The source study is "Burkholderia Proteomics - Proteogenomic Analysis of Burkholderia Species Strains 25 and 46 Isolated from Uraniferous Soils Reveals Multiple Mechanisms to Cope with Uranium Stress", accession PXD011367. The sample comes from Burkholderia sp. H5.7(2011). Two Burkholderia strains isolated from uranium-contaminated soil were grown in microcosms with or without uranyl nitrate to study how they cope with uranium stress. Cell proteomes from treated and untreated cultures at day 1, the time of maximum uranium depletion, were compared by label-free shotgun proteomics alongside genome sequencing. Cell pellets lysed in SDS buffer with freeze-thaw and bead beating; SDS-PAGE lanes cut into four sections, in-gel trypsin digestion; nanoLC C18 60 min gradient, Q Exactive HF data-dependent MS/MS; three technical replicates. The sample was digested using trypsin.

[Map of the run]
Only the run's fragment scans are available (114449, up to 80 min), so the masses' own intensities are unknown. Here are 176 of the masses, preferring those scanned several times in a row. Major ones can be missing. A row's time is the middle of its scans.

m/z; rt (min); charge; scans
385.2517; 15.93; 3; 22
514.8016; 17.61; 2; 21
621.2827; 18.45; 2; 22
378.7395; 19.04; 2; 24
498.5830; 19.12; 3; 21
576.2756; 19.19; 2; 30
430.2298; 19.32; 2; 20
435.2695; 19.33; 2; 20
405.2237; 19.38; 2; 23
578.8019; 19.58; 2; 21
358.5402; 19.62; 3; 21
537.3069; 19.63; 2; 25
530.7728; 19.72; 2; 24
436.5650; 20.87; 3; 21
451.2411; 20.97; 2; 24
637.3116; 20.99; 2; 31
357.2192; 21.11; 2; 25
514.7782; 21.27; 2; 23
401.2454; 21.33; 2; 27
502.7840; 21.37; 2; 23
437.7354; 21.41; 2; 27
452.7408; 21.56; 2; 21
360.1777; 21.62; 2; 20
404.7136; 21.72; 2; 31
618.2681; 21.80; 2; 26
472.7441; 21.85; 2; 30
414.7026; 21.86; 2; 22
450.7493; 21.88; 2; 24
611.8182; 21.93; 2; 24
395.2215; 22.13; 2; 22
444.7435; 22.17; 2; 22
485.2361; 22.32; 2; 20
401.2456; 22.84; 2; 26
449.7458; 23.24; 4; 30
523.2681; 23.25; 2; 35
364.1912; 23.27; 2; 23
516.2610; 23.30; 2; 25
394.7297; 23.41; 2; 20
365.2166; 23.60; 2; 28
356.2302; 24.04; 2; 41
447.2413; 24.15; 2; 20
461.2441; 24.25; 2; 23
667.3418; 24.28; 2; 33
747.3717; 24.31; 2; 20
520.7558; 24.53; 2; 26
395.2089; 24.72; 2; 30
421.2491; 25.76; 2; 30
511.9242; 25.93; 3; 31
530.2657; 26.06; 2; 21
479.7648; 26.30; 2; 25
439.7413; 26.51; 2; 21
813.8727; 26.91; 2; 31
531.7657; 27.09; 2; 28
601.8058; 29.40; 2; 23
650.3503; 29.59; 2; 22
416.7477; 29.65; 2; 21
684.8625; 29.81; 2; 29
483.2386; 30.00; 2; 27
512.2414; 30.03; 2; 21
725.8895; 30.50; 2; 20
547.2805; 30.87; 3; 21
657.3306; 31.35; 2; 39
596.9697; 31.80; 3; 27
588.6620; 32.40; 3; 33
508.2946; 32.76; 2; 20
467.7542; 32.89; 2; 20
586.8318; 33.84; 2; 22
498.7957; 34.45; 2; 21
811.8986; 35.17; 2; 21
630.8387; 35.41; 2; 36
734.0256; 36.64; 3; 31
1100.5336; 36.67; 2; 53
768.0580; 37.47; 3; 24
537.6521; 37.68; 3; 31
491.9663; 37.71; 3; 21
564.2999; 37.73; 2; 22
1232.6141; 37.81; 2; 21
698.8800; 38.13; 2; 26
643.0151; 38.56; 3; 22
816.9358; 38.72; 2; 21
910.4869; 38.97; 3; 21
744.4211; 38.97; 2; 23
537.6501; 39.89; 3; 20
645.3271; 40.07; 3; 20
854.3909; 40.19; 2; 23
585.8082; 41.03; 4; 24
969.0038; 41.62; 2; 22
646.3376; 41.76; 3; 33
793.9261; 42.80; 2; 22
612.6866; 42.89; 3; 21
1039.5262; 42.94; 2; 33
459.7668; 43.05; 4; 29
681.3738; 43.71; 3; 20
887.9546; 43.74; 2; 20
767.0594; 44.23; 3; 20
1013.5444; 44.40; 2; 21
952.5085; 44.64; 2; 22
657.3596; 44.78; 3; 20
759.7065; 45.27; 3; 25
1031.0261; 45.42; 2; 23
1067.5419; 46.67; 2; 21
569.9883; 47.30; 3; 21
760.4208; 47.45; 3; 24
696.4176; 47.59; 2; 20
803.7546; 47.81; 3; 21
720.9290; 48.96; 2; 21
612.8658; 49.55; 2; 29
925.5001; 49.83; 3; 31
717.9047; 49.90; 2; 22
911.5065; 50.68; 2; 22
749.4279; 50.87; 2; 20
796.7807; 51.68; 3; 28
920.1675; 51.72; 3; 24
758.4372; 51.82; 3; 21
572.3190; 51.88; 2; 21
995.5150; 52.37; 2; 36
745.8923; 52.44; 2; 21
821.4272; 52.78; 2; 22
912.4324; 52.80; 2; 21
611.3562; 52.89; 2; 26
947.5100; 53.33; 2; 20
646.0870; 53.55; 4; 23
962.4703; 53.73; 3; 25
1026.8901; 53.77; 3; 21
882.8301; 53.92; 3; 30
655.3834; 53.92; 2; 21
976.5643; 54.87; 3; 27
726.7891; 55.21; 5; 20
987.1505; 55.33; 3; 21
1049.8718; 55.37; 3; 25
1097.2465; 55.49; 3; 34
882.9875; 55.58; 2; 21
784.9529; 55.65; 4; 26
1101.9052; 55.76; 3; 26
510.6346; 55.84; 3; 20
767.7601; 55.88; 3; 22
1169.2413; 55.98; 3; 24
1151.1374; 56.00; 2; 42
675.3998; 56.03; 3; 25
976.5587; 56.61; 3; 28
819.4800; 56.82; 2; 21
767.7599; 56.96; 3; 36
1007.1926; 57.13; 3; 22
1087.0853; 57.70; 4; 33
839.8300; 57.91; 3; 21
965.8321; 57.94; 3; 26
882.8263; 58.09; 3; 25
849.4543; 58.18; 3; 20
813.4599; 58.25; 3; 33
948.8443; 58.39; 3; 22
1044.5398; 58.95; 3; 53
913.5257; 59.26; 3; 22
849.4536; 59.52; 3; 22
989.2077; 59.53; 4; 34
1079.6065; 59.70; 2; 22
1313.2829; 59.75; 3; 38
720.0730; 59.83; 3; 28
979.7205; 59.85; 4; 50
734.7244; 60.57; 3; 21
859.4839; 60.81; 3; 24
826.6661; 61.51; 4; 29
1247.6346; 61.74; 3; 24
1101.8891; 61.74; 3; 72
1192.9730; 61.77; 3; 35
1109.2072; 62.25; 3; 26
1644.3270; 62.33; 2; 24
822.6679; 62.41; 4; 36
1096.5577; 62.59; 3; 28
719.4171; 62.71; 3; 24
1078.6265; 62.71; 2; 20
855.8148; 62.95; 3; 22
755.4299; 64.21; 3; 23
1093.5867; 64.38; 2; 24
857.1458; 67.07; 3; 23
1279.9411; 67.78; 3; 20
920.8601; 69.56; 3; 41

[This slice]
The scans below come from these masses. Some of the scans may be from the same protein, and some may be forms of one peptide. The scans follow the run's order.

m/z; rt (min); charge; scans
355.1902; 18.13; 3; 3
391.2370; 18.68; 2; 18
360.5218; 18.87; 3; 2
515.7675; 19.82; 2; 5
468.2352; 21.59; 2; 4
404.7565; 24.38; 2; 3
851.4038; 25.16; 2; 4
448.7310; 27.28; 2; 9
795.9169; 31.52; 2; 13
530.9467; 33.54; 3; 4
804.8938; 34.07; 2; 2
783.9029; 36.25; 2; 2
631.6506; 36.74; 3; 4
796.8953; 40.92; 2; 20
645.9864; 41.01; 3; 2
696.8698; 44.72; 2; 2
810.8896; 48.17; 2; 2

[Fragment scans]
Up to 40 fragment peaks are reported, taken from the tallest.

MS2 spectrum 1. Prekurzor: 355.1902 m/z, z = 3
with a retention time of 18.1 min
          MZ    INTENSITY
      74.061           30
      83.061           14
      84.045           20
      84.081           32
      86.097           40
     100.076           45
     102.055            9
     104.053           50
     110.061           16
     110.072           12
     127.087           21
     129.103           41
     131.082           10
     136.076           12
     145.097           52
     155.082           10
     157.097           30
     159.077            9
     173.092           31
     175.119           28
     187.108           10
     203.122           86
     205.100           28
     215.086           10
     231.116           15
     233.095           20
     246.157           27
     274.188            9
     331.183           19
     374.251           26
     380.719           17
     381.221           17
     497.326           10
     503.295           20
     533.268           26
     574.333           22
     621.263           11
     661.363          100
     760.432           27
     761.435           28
Peak identities: y1++ 74.06, y3 374.25, y4 503.30, y5 574.33, y6 661.36, y6++ 331.18, y7 760.43, y7++ 380.72, b2 173.09, y1-H2O 129.10, b2-H2O 155.08, a2 145.10, imm. E-H2O 84.05, imm. K-NH3 84.08, imm. E 102.06, imm. M 104.05
Putative IDs:
1) ATMVSAEARK 0.99
Protein: Succinate dehydrogenase flavoprotein subunit (DPR02_30330, A0AAQ0FAA4, Burkholderia cepacia)

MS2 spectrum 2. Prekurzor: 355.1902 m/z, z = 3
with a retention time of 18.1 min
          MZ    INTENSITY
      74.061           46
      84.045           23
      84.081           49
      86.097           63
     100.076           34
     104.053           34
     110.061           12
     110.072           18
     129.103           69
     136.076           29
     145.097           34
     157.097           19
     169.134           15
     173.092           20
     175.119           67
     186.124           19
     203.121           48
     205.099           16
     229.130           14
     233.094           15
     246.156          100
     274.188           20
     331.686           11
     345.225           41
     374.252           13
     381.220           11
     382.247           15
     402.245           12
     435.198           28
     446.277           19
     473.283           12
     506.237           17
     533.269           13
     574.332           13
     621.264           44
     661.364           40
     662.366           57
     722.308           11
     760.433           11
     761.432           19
The same precursor as scan 1 and at about the same time. Recurring here: that scan's b2, y1++, y3, y5, y6 and y7.
Peak identities: y1++ 74.06, y3 374.25, y5 574.33, y6 661.36, y7 760.43, b2 173.09, y1-H2O 129.10, a2 145.10, imm. E-H2O 84.05, imm. K-NH3 84.08, imm. M 104.05
Putative IDs:
1) ATMVSAEARK 0.99
Protein: Succinate dehydrogenase flavoprotein subunit (DPR02_30330, A0AAQ0FAA4, Burkholderia cepacia)

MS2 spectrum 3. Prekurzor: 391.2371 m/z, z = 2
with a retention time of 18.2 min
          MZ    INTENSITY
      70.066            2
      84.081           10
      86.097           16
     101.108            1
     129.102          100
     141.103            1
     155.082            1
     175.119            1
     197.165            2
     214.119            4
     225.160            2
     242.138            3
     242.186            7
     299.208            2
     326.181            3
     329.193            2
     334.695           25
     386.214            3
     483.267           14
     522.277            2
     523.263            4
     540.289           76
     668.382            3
Peak identities: y1 175.12, y3 329.19, y4 386.21, y5 483.27, y5++ 242.14, y6 540.29, y7 668.38, y7++ 334.70, b2 242.19, b3 299.21, y6-NH3 523.26, y7-NH3++ 326.18, b2-NH3 225.16, internal-GP 155.08, imm. P 70.07, imm. K-NH3 84.08, imm. L/I 86.10, imm. K 101.11
Putative IDs:
1) IKGPGPGR 0.99
Protein: Small ribosomal subunit protein uS11 (rpsK, A0A081V0W2, Burkholderia cepacia)

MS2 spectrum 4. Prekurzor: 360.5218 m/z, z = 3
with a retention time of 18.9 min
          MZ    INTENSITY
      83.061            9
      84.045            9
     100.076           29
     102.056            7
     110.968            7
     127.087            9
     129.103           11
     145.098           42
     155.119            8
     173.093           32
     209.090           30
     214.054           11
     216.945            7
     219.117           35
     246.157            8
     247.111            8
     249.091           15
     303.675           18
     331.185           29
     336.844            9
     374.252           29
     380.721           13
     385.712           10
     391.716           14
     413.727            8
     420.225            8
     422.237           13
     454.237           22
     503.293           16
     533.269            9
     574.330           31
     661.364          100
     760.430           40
Compared with scan 1, the neutral mass is about 15.99 Da heavier. Recurring here: that scan's b2, y3, y4, y5, y6, y6++, y7 and y7++.
Peak identities: y3 374.25, y4 503.29, y5 574.33, y6 661.36, y6++ 331.19, y7 760.43, y7++ 380.72, y8++ 454.24, y9+++ 336.84, b2 173.09, y1-H2O 129.10, y8-CH4SO++ 422.24, a2 145.10, internal-M(ox)V-CO 219.12, internal-M(ox)V 247.11, internal-TM(ox) 249.09, imm. E-H2O 84.05, imm. E 102.06
Putative IDs:
1) ATM(ox)VSAEARK 0.99
Protein: Succinate dehydrogenase flavoprotein subunit (DPR02_30330, A0AAQ0FAA4, Burkholderia cepacia)

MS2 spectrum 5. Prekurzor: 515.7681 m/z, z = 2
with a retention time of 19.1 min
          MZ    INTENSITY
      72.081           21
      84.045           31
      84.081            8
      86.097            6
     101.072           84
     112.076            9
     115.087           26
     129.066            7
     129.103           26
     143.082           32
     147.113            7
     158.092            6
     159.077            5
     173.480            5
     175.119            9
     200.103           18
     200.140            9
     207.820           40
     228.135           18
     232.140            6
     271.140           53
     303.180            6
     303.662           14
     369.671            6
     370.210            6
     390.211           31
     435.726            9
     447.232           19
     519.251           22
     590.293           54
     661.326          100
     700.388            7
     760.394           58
Peak identities: y1 175.12, y2 232.14, y3 303.18, y4 390.21, y5 519.25, y6 590.29, y7 661.33, y8 760.39, b2 143.08, b3 271.14, b4 370.21, y1-NH3 158.09, y9-H2O++ 435.73, a2 115.09, internal-AG 129.07, internal-SA 159.08, internal-AQ 200.10, internal-QV-CO 200.14, internal-QV 228.14, imm. V 72.08, imm. E-H2O 84.05, imm. Q 101.07
Putative IDs:
1) AAQVAAESAGR 0.99
Protein: Small ribosomal subunit protein uS11 (rpsK, A0A081V0W2, Burkholderia cepacia)

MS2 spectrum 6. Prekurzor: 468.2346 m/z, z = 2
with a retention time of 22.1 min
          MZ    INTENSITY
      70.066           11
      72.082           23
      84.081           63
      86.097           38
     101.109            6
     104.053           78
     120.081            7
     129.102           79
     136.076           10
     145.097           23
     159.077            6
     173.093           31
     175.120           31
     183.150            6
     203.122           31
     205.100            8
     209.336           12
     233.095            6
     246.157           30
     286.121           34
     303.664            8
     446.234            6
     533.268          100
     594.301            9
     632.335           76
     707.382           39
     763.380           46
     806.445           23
Against scan 1, the neutral mass is about 128.09 Da lighter. Shared peaks include that scan's b2. Moved by the same mass: that scan's y3 to 246.16 (y2 here), y5 to 446.23 (y4 here), y6 to 533.27 (y5 here), y7 to 632.34 (y6 here).
Peak identities: y1 175.12, y2 246.16, y4 446.23, y5 533.27, y6 632.34, y7 763.38, b2 173.09, b3-H2O 286.12, a2 145.10, internal-SA 159.08, internal-TM-CO 205.10, internal-TM 233.10, imm. V 72.08, imm. M 104.05
Putative IDs:
1) ATMVSAEAR 0.99
Protein: Succinate dehydrogenase flavoprotein subunit (DPR02_30330, A0AAQ0FAA4, Burkholderia cepacia)

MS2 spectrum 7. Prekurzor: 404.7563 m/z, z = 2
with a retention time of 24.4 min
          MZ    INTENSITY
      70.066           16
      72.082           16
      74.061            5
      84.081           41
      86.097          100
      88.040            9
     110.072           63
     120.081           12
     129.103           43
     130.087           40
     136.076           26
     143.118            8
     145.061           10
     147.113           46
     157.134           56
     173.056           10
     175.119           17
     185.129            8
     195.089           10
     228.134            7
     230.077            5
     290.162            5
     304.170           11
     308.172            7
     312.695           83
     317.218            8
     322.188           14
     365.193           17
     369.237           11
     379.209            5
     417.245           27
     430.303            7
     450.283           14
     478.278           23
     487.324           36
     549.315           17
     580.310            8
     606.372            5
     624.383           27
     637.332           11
Peak identities: y1 147.11, y3 317.22, y4 430.30, y5 487.32, y6 624.38, y6++ 312.70, y7++ 369.24, b2 185.13, b3 322.19, b4 379.21, b6 549.32, y1-H2O 129.10, y1-NH3 130.09, a2 157.13, internal-HG 195.09, internal-GLG 228.13, internal-LHG 308.17, internal-HGLG 365.19, imm. K-NH3 84.08, imm. L/I 86.10, imm. H 110.07
Putative IDs:
1) ALHGLGIK 0.99
Protein: Small ribosomal subunit protein uS11 (rpsK, A0A081V0W2, Burkholderia cepacia)

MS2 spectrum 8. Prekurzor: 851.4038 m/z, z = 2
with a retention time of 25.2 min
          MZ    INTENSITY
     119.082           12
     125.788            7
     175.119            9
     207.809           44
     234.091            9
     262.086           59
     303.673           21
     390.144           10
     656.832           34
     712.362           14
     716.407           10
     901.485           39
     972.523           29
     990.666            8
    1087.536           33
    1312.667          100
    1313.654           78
Peak identities: no assignments
Putative IDs: no reliable match

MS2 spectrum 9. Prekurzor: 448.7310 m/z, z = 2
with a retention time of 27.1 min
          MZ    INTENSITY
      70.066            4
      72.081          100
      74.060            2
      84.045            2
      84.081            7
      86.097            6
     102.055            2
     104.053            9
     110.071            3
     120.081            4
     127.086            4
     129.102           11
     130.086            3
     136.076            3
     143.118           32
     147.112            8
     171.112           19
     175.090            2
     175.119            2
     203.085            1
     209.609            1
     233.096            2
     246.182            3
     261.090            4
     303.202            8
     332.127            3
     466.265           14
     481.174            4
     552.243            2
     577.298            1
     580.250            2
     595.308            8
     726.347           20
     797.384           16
Peak identities: y1 147.11, y2 246.18, y3 303.20, y4 466.27, y5 595.31, y6 726.35, y7 797.38, b2 171.11, y1-H2O 129.10, y1-NH3 130.09, y5-H2O 577.30, a2 143.12, internal-AM-CO 175.09, internal-AM 203.09, internal-ME-CO 233.10, internal-ME 261.09, internal-AME 332.13, internal-MEYG 481.17, imm. V 72.08, imm. E-H2O 84.05, imm. K-NH3 84.08, imm. E 102.06, imm. M 104.05, imm. Y 136.08
Putative IDs:
1) VAMEYGVK 0.99
Protein: Small ribosomal subunit protein uS11 (rpsK, A0A081V0W2, Burkholderia cepacia)

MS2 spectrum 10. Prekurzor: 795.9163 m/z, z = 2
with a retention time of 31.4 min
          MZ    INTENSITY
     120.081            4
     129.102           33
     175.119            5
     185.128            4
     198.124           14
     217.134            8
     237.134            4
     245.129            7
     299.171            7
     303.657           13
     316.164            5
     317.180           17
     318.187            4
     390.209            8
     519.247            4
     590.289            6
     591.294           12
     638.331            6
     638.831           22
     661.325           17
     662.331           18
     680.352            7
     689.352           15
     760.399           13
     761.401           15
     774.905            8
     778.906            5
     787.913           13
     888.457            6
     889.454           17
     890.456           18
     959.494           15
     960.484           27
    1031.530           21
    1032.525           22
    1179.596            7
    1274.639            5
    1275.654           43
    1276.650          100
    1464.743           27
Against scan 5, the neutral mass is about 560.30 Da heavier. Recurring here: scan 5's y1, y4, y5, y6, y7 and y8.
Peak identities: y1 175.12, y4 390.21, y5 519.25, y6 590.29, y7 661.33, y8 760.40, y9 888.46, y10 959.49, y13 1274.64, b3 317.18, b14++ 680.35, b2-H2O 198.12, b3-H2O 299.17, internal-PFA 316.16, imm. F 120.08
Putative IDs:
1) KSTPFAAQVAAESAGR 0.99
Protein: Small ribosomal subunit protein uS11 (rpsK, A0A081V0W2, Burkholderia cepacia)

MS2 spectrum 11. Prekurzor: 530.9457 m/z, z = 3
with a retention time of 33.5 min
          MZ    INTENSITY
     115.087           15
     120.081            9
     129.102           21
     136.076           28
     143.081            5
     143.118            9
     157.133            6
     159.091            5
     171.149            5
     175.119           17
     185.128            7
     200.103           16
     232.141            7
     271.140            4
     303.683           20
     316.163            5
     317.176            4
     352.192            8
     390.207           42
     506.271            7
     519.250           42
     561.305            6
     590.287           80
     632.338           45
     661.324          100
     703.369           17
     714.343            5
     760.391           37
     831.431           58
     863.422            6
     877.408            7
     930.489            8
The same neutral mass as scan 10, at another charge, but 2 min later. Recurring here: that scan's b3, y1, y4, y5, y6, y7 and y8.
Peak identities: y1 175.12, y2 232.14, y4 390.21, y5 519.25, y6 590.29, y7 661.32, y8 760.39, b3 317.18, b5 561.31, b6 632.34, b7 703.37, b7++ 352.19, b8 831.43, b9 930.49, internal-AA-CO 115.09, internal-AA 143.08, internal-AQ 200.10, internal-AAQ 271.14, internal-PFA 316.16, imm. F 120.08
Putative IDs:
1) KSTPFAAQVAAESAGR 0.99
Protein: Small ribosomal subunit protein uS11 (rpsK, A0A081V0W2, Burkholderia cepacia)

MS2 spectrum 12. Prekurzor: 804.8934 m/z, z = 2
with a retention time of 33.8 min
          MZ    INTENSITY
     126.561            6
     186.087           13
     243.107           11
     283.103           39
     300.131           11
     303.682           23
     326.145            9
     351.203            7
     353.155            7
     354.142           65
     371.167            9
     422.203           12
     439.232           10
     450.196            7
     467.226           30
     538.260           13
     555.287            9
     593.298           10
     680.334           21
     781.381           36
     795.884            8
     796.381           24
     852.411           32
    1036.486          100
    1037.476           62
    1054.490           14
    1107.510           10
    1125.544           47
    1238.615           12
Peak identities: y3 351.20, y6 593.30, y7 680.33, y8 781.38, y9 852.41, y10 1054.49, y11 1125.54, y12 1238.62, b2 186.09, b3 300.13, b4 371.17, b6 555.29, y10-H2O 1036.49, y10-NH3 1037.48, y11-H2O 1107.51, b3-NH3 283.10, b4-H2O 353.16, b4-NH3 354.14, b5-NH3 467.23, b6-NH3 538.26, precursor-H2O++ 795.88, precursor-NH3++ 796.38, internal-GNA 243.11
Putative IDs:
1) QGNALAW(ox)ATSGGQGFK 0.90
Protein: Small ribosomal subunit protein uS11 (rpsK, A0A081V0W2, Burkholderia cepacia)

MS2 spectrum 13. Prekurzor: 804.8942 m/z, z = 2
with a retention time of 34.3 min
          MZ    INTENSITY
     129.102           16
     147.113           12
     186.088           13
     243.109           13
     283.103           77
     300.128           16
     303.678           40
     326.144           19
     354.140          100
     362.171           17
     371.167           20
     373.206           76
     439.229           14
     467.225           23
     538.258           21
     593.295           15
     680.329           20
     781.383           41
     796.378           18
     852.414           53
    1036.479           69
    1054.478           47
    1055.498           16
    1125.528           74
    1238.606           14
Same precursor as scan 12. The peaks in common include scan 12's b4, y6, y7, y8, y9, y10, y11 and y12.
Peak identities: y1 147.11, y6 593.30, y7 680.33, y8 781.38, y9 852.41, y10 1054.48, y11 1125.53, y12 1238.61, b2 186.09, b3 300.13, b4 371.17, y1-H2O 129.10, y10-H2O 1036.48, b3-NH3 283.10, b4-NH3 354.14, b5-NH3 467.23, b6-NH3 538.26, b11-H2O 1055.50, precursor-NH3++ 796.38, internal-GNA 243.11
Putative IDs:
1) QGNALAW(ox)ATSGGQGFK 0.90
Protein: Small ribosomal subunit protein uS11 (rpsK, A0A081V0W2, Burkholderia cepacia)

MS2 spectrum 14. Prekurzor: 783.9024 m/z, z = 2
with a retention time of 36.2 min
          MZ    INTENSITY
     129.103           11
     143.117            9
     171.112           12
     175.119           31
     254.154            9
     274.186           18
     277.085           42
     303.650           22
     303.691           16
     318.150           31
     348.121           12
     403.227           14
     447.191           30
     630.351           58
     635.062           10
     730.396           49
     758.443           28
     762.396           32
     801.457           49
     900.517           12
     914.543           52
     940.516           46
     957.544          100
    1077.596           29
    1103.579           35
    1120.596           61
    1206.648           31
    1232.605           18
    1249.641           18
Peak identities: y1 175.12, y2 274.19, y3 403.23, y5 630.35, y6 801.46, y7 900.52, y8 957.54, y9 1120.60, y10 1249.64, b2 171.11, b3 318.15, b4 447.19, y8-NH3 940.52, y9-NH3 1103.58, y10-NH3 1232.61, a2 143.12, internal-M(ox)E 277.09, internal-AM(ox)E 348.12
Putative IDs:
1) VAM(ox)EYGVK(carb)NLEVR 0.90
Protein: Small ribosomal subunit protein uS11 (rpsK, A0A081V0W2, Burkholderia cepacia)

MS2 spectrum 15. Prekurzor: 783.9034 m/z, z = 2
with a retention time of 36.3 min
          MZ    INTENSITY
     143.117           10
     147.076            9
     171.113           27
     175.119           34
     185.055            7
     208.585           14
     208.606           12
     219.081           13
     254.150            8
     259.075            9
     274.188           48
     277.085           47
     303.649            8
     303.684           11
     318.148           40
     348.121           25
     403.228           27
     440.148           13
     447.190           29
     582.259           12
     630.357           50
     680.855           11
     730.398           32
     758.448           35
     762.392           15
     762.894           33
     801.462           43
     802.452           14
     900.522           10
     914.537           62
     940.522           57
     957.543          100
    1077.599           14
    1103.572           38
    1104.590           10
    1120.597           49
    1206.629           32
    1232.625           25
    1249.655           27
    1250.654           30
The same precursor as scan 14 and at about the same time. Recurring here: scan 14's y1, y2, y3, y5, y6, y7, y8 and y10.
Peak identities: y1 175.12, y2 274.19, y3 403.23, y5 630.36, y6 801.46, y7 900.52, y8 957.54, y10 1249.66, b2 171.11, b3 318.15, b4 447.19, y8-NH3 940.52, y9-NH3 1103.57, y10-NH3 1232.63, b3-CH4SO 254.15, a2 143.12, internal-AM(ox) 219.08, internal-M(ox)E-H2O 259.08, internal-M(ox)E 277.09, internal-AM(ox)E 348.12, internal-M(ox)EY 440.15, y10 isotope 1250.65
Putative IDs:
1) VAM(ox)EYGVK(carb)NLEVR 0.90
Protein: Small ribosomal subunit protein uS11 (rpsK, A0A081V0W2, Burkholderia cepacia)

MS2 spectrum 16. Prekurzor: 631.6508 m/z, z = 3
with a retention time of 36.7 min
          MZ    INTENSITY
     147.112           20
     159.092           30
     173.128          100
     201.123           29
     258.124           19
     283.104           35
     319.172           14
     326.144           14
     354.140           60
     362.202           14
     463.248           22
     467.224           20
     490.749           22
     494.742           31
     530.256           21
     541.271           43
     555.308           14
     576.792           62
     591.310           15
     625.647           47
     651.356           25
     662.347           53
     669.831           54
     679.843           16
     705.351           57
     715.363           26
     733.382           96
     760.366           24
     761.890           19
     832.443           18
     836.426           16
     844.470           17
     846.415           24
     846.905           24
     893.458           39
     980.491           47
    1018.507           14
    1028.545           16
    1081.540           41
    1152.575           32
Peak identities: y3 319.17, y6 651.36, y9 893.46, y10 980.49, y10++ 490.75, y11 1081.54, y11++ 541.27, y12 1152.58, y12++ 576.79, y13++ 669.83, y14++ 705.35, y15++ 761.89, b3-NH3 283.10, b4-NH3 354.14, b5-NH3 467.22, precursor-H2O+++ 625.65, internal-AW 258.12, imm. W 159.09
Putative IDs:
1) QGNALAWATSGGQGFKGSR 0.99
Protein: Small ribosomal subunit protein uS11 (rpsK, A0A081V0W2, Burkholderia cepacia)
Likely interfering peptide: M(ox)NKQELIDAVAAQTGASK (3+), giving y1 147.11, y4 362.20, y5 463.25, y6 591.31, y7 662.35, y8 733.38, b6 760.37

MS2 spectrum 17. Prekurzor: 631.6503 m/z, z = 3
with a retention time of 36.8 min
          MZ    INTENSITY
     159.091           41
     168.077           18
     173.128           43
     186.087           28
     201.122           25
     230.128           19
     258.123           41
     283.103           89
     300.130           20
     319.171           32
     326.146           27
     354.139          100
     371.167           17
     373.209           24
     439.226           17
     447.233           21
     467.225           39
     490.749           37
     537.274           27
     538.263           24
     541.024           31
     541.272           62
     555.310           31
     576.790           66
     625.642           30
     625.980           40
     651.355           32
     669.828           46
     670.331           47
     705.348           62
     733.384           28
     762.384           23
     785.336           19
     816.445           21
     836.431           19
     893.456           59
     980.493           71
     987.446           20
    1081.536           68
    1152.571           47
The same precursor as scan 16 and at about the same time. Shared peaks include that scan's y10, y10++, y11, y11++, y12, y12++, y13++ and y14++.
Peak identities: y3 319.17, y6 651.36, y8 836.43, y9 893.46, y9++ 447.23, y10 980.49, y10++ 490.75, y11 1081.54, y11++ 541.27, y12 1152.57, y12++ 576.79, y13++ 669.83, y14++ 705.35, b2 186.09, b3 300.13, b4 371.17, y7-NH3 762.38, b2-H2O 168.08, b3-NH3 283.10, b4-NH3 354.14, b5-NH3 467.23, b6-H2O 537.27, b6-NH3 538.26, precursor-H2O+++ 625.64, precursor-NH3+++ 625.98, internal-AW-CO 230.13, internal-AW 258.12, imm. W 159.09, y13++ isotope 670.33
Putative IDs:
1) QGNALAWATSGGQGFKGSR 0.99
Protein: Small ribosomal subunit protein uS11 (rpsK, A0A081V0W2, Burkholderia cepacia)

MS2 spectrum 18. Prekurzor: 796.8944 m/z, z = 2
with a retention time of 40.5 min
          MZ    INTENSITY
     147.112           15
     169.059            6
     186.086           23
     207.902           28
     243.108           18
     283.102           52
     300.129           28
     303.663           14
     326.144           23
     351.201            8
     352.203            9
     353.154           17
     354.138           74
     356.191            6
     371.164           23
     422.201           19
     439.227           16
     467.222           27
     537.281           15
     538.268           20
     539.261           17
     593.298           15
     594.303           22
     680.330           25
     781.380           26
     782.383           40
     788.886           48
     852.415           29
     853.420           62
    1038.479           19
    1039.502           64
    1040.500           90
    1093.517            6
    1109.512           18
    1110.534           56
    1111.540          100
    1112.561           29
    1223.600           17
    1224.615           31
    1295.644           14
Against scan 12, the neutral mass is about 16.00 Da lighter. Shared peaks include scan 12's b2, b3, b4, y3, y6, y7, y8 and y9.
Peak identities: y1 147.11, y3 351.20, y6 593.30, y7 680.33, y8 781.38, y9 852.42, b2 186.09, b3 300.13, b4 371.16, b2-NH3 169.06, b3-NH3 283.10, b4-H2O 353.15, b4-NH3 354.14, b5-NH3 467.22, b6-H2O 537.28, b11-H2O 1039.50, internal-GNA 243.11, internal-GNAL 356.19
Putative IDs:
1) QGNALAWATSGGQGFK 0.99
Protein: Small ribosomal subunit protein uS11 (rpsK, A0A081V0W2, Burkholderia cepacia)

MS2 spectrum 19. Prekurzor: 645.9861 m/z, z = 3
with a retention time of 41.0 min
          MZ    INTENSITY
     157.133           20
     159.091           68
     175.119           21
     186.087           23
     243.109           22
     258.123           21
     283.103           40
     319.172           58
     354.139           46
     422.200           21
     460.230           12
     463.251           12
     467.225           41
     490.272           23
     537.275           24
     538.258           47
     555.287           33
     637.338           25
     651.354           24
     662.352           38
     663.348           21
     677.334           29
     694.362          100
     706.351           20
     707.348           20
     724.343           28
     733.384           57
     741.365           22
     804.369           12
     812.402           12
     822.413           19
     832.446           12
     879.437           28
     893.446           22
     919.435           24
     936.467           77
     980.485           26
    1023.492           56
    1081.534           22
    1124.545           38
Compared with scan 16, the neutral mass is about 43.01 Da heavier. Recurring here: scan 16's y3. Shifted by that mass: that scan's y6 to 694.36, y9 to 936.47, y10 to 1023.49, y11 to 1124.55.
Peak identities: y1 175.12, y3 319.17, y4 490.27, y5 637.34, y6 694.36, y7 822.41, y8 879.44, y9 936.47, y10 1023.49, y11 1124.55, b2 186.09, b6 555.29, b7 741.37, b8 812.40, y6-NH3 677.33, y9-NH3 919.44, b3-NH3 283.10, b4-NH3 354.14, b5-NH3 467.23, b6-H2O 537.28, b6-NH3 538.26, b7-NH3 724.34, internal-GNA 243.11, internal-AW 258.12, imm. W 159.09
Putative IDs:
1) QGNALAWATSGGQGFK(carb)GSR 0.90
Protein: Small ribosomal subunit protein uS11 (rpsK, A0A081V0W2, Burkholderia cepacia)

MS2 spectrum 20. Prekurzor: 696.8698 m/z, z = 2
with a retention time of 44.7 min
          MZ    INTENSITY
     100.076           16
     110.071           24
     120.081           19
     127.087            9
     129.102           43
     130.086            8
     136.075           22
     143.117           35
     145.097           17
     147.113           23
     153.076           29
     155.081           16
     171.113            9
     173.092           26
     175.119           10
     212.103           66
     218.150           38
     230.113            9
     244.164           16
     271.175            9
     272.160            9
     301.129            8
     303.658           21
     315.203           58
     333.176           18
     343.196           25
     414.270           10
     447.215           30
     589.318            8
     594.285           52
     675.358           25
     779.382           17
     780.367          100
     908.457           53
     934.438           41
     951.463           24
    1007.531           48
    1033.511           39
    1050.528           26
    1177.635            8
Peak identities: no assignments
Putative IDs: not identified

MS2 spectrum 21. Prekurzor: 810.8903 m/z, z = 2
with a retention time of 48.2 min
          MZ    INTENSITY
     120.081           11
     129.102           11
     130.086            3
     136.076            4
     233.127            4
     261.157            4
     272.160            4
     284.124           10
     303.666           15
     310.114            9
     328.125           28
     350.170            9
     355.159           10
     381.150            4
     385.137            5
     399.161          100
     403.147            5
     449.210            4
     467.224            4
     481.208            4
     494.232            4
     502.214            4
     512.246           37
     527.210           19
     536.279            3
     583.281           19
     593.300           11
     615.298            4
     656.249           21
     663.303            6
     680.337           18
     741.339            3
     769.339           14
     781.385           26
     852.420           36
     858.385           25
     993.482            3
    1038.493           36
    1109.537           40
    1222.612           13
Compared with scan 18, the neutral mass is about 27.99 Da heavier. The peaks in common include scan 18's y6, y7, y8 and y9. Moved by the same mass: that scan's b3 to 328.13, b4 to 399.16.
Peak identities: y5 536.28, y6 593.30, y7 680.34, y8 781.39, y9 852.42, y10 1038.49, y11 1109.54, y12 1222.61, b3 328.13, b4 399.16, b5 512.25, b6 583.28, y1-H2O 129.10, y1-NH3 130.09, y7-NH3 663.30, b3-H2O 310.11, b4-H2O 381.15, b5-H2O 494.23, imm. F 120.08
Putative IDs:
1) (fo)-QGNALAWATSGGQGFK 0.90
Protein: Small ribosomal subunit protein uS11 (rpsK, A0A081V0W2, Burkholderia cepacia)

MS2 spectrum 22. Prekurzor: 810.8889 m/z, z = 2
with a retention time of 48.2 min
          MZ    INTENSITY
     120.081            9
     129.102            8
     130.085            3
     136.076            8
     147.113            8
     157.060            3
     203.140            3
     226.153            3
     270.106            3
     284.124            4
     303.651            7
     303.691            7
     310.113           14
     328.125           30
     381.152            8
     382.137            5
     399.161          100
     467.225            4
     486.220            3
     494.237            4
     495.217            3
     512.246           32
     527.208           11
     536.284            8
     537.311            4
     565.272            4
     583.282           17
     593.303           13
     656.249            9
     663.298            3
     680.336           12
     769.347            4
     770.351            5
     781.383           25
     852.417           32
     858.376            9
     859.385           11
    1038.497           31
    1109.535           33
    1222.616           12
Same precursor as scan 21 and at about the same time. Recurring here: that scan's y5, y6, y7, y8, y9, y10, y11 and y12.
Peak identities: y1 147.11, y5 536.28, y6 593.30, y7 680.34, y8 781.38, y9 852.42, y10 1038.50, y11 1109.54, y12 1222.62, b1 157.06, b3 328.13, b4 399.16, b5 512.25, b6 583.28, y1-H2O 129.10, y1-NH3 130.09, b3-H2O 310.11, b4-H2O 381.15, b4-NH3 382.14, b5-H2O 494.24, b5-NH3 495.22, b6-H2O 565.27, imm. F 120.08
Putative IDs:
1) (fo)-QGNALAWATSGGQGFK 0.90
Protein: Small ribosomal subunit protein uS11 (rpsK, A0A081V0W2, Burkholderia cepacia)

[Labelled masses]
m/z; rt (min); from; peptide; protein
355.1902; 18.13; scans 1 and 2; ATMVSAEARK; Succinate dehydrogenase flavoprotein subunit (A0AAQ0FAA4)
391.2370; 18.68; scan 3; IKGPGPGR; rpsK
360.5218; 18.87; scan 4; ATM(ox)VSAEARK; Succinate dehydrogenase flavoprotein subunit (A0AAQ0FAA4)
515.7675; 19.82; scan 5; AAQVAAESAGR; rpsK
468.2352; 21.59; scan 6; ATMVSAEAR; Succinate dehydrogenase flavoprotein subunit (A0AAQ0FAA4)
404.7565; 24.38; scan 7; ALHGLGIK; rpsK
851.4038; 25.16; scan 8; not assigned; -
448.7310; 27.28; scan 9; VAMEYGVK; rpsK
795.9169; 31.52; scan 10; KSTPFAAQVAAESAGR; rpsK
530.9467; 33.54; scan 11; KSTPFAAQVAAESAGR; rpsK
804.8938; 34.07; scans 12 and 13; QGNALAW(ox)ATSGGQGFK; rpsK
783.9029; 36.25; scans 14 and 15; VAM(ox)EYGVK(carb)NLEVR; rpsK
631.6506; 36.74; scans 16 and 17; QGNALAWATSGGQGFKGSR; rpsK
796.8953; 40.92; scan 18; QGNALAWATSGGQGFK; rpsK
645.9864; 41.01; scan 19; QGNALAWATSGGQGFK(carb)GSR; rpsK
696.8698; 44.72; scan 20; not assigned; -
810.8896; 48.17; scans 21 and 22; (fo)-QGNALAWATSGGQGFK; rpsK

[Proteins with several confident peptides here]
- Scans 1, 2, 4 and 6: 2 peptides of Succinate dehydrogenase flavoprotein subunit (DPR02_30330, A0AAQ0FAA4, Burkholderia cepacia). These scans cover residues 528-537 of its 591 residues.
- Scans 3, 5, 7, 9, 10, 11, 12, 13, 14, 15, 16, 17, 18, 19, 21 and 22: 8 peptides of Small ribosomal subunit protein uS11 (rpsK, A0A081V0W2, Burkholderia cepacia). These scans cover residues 42-97 and 103-110 of its 133 residues.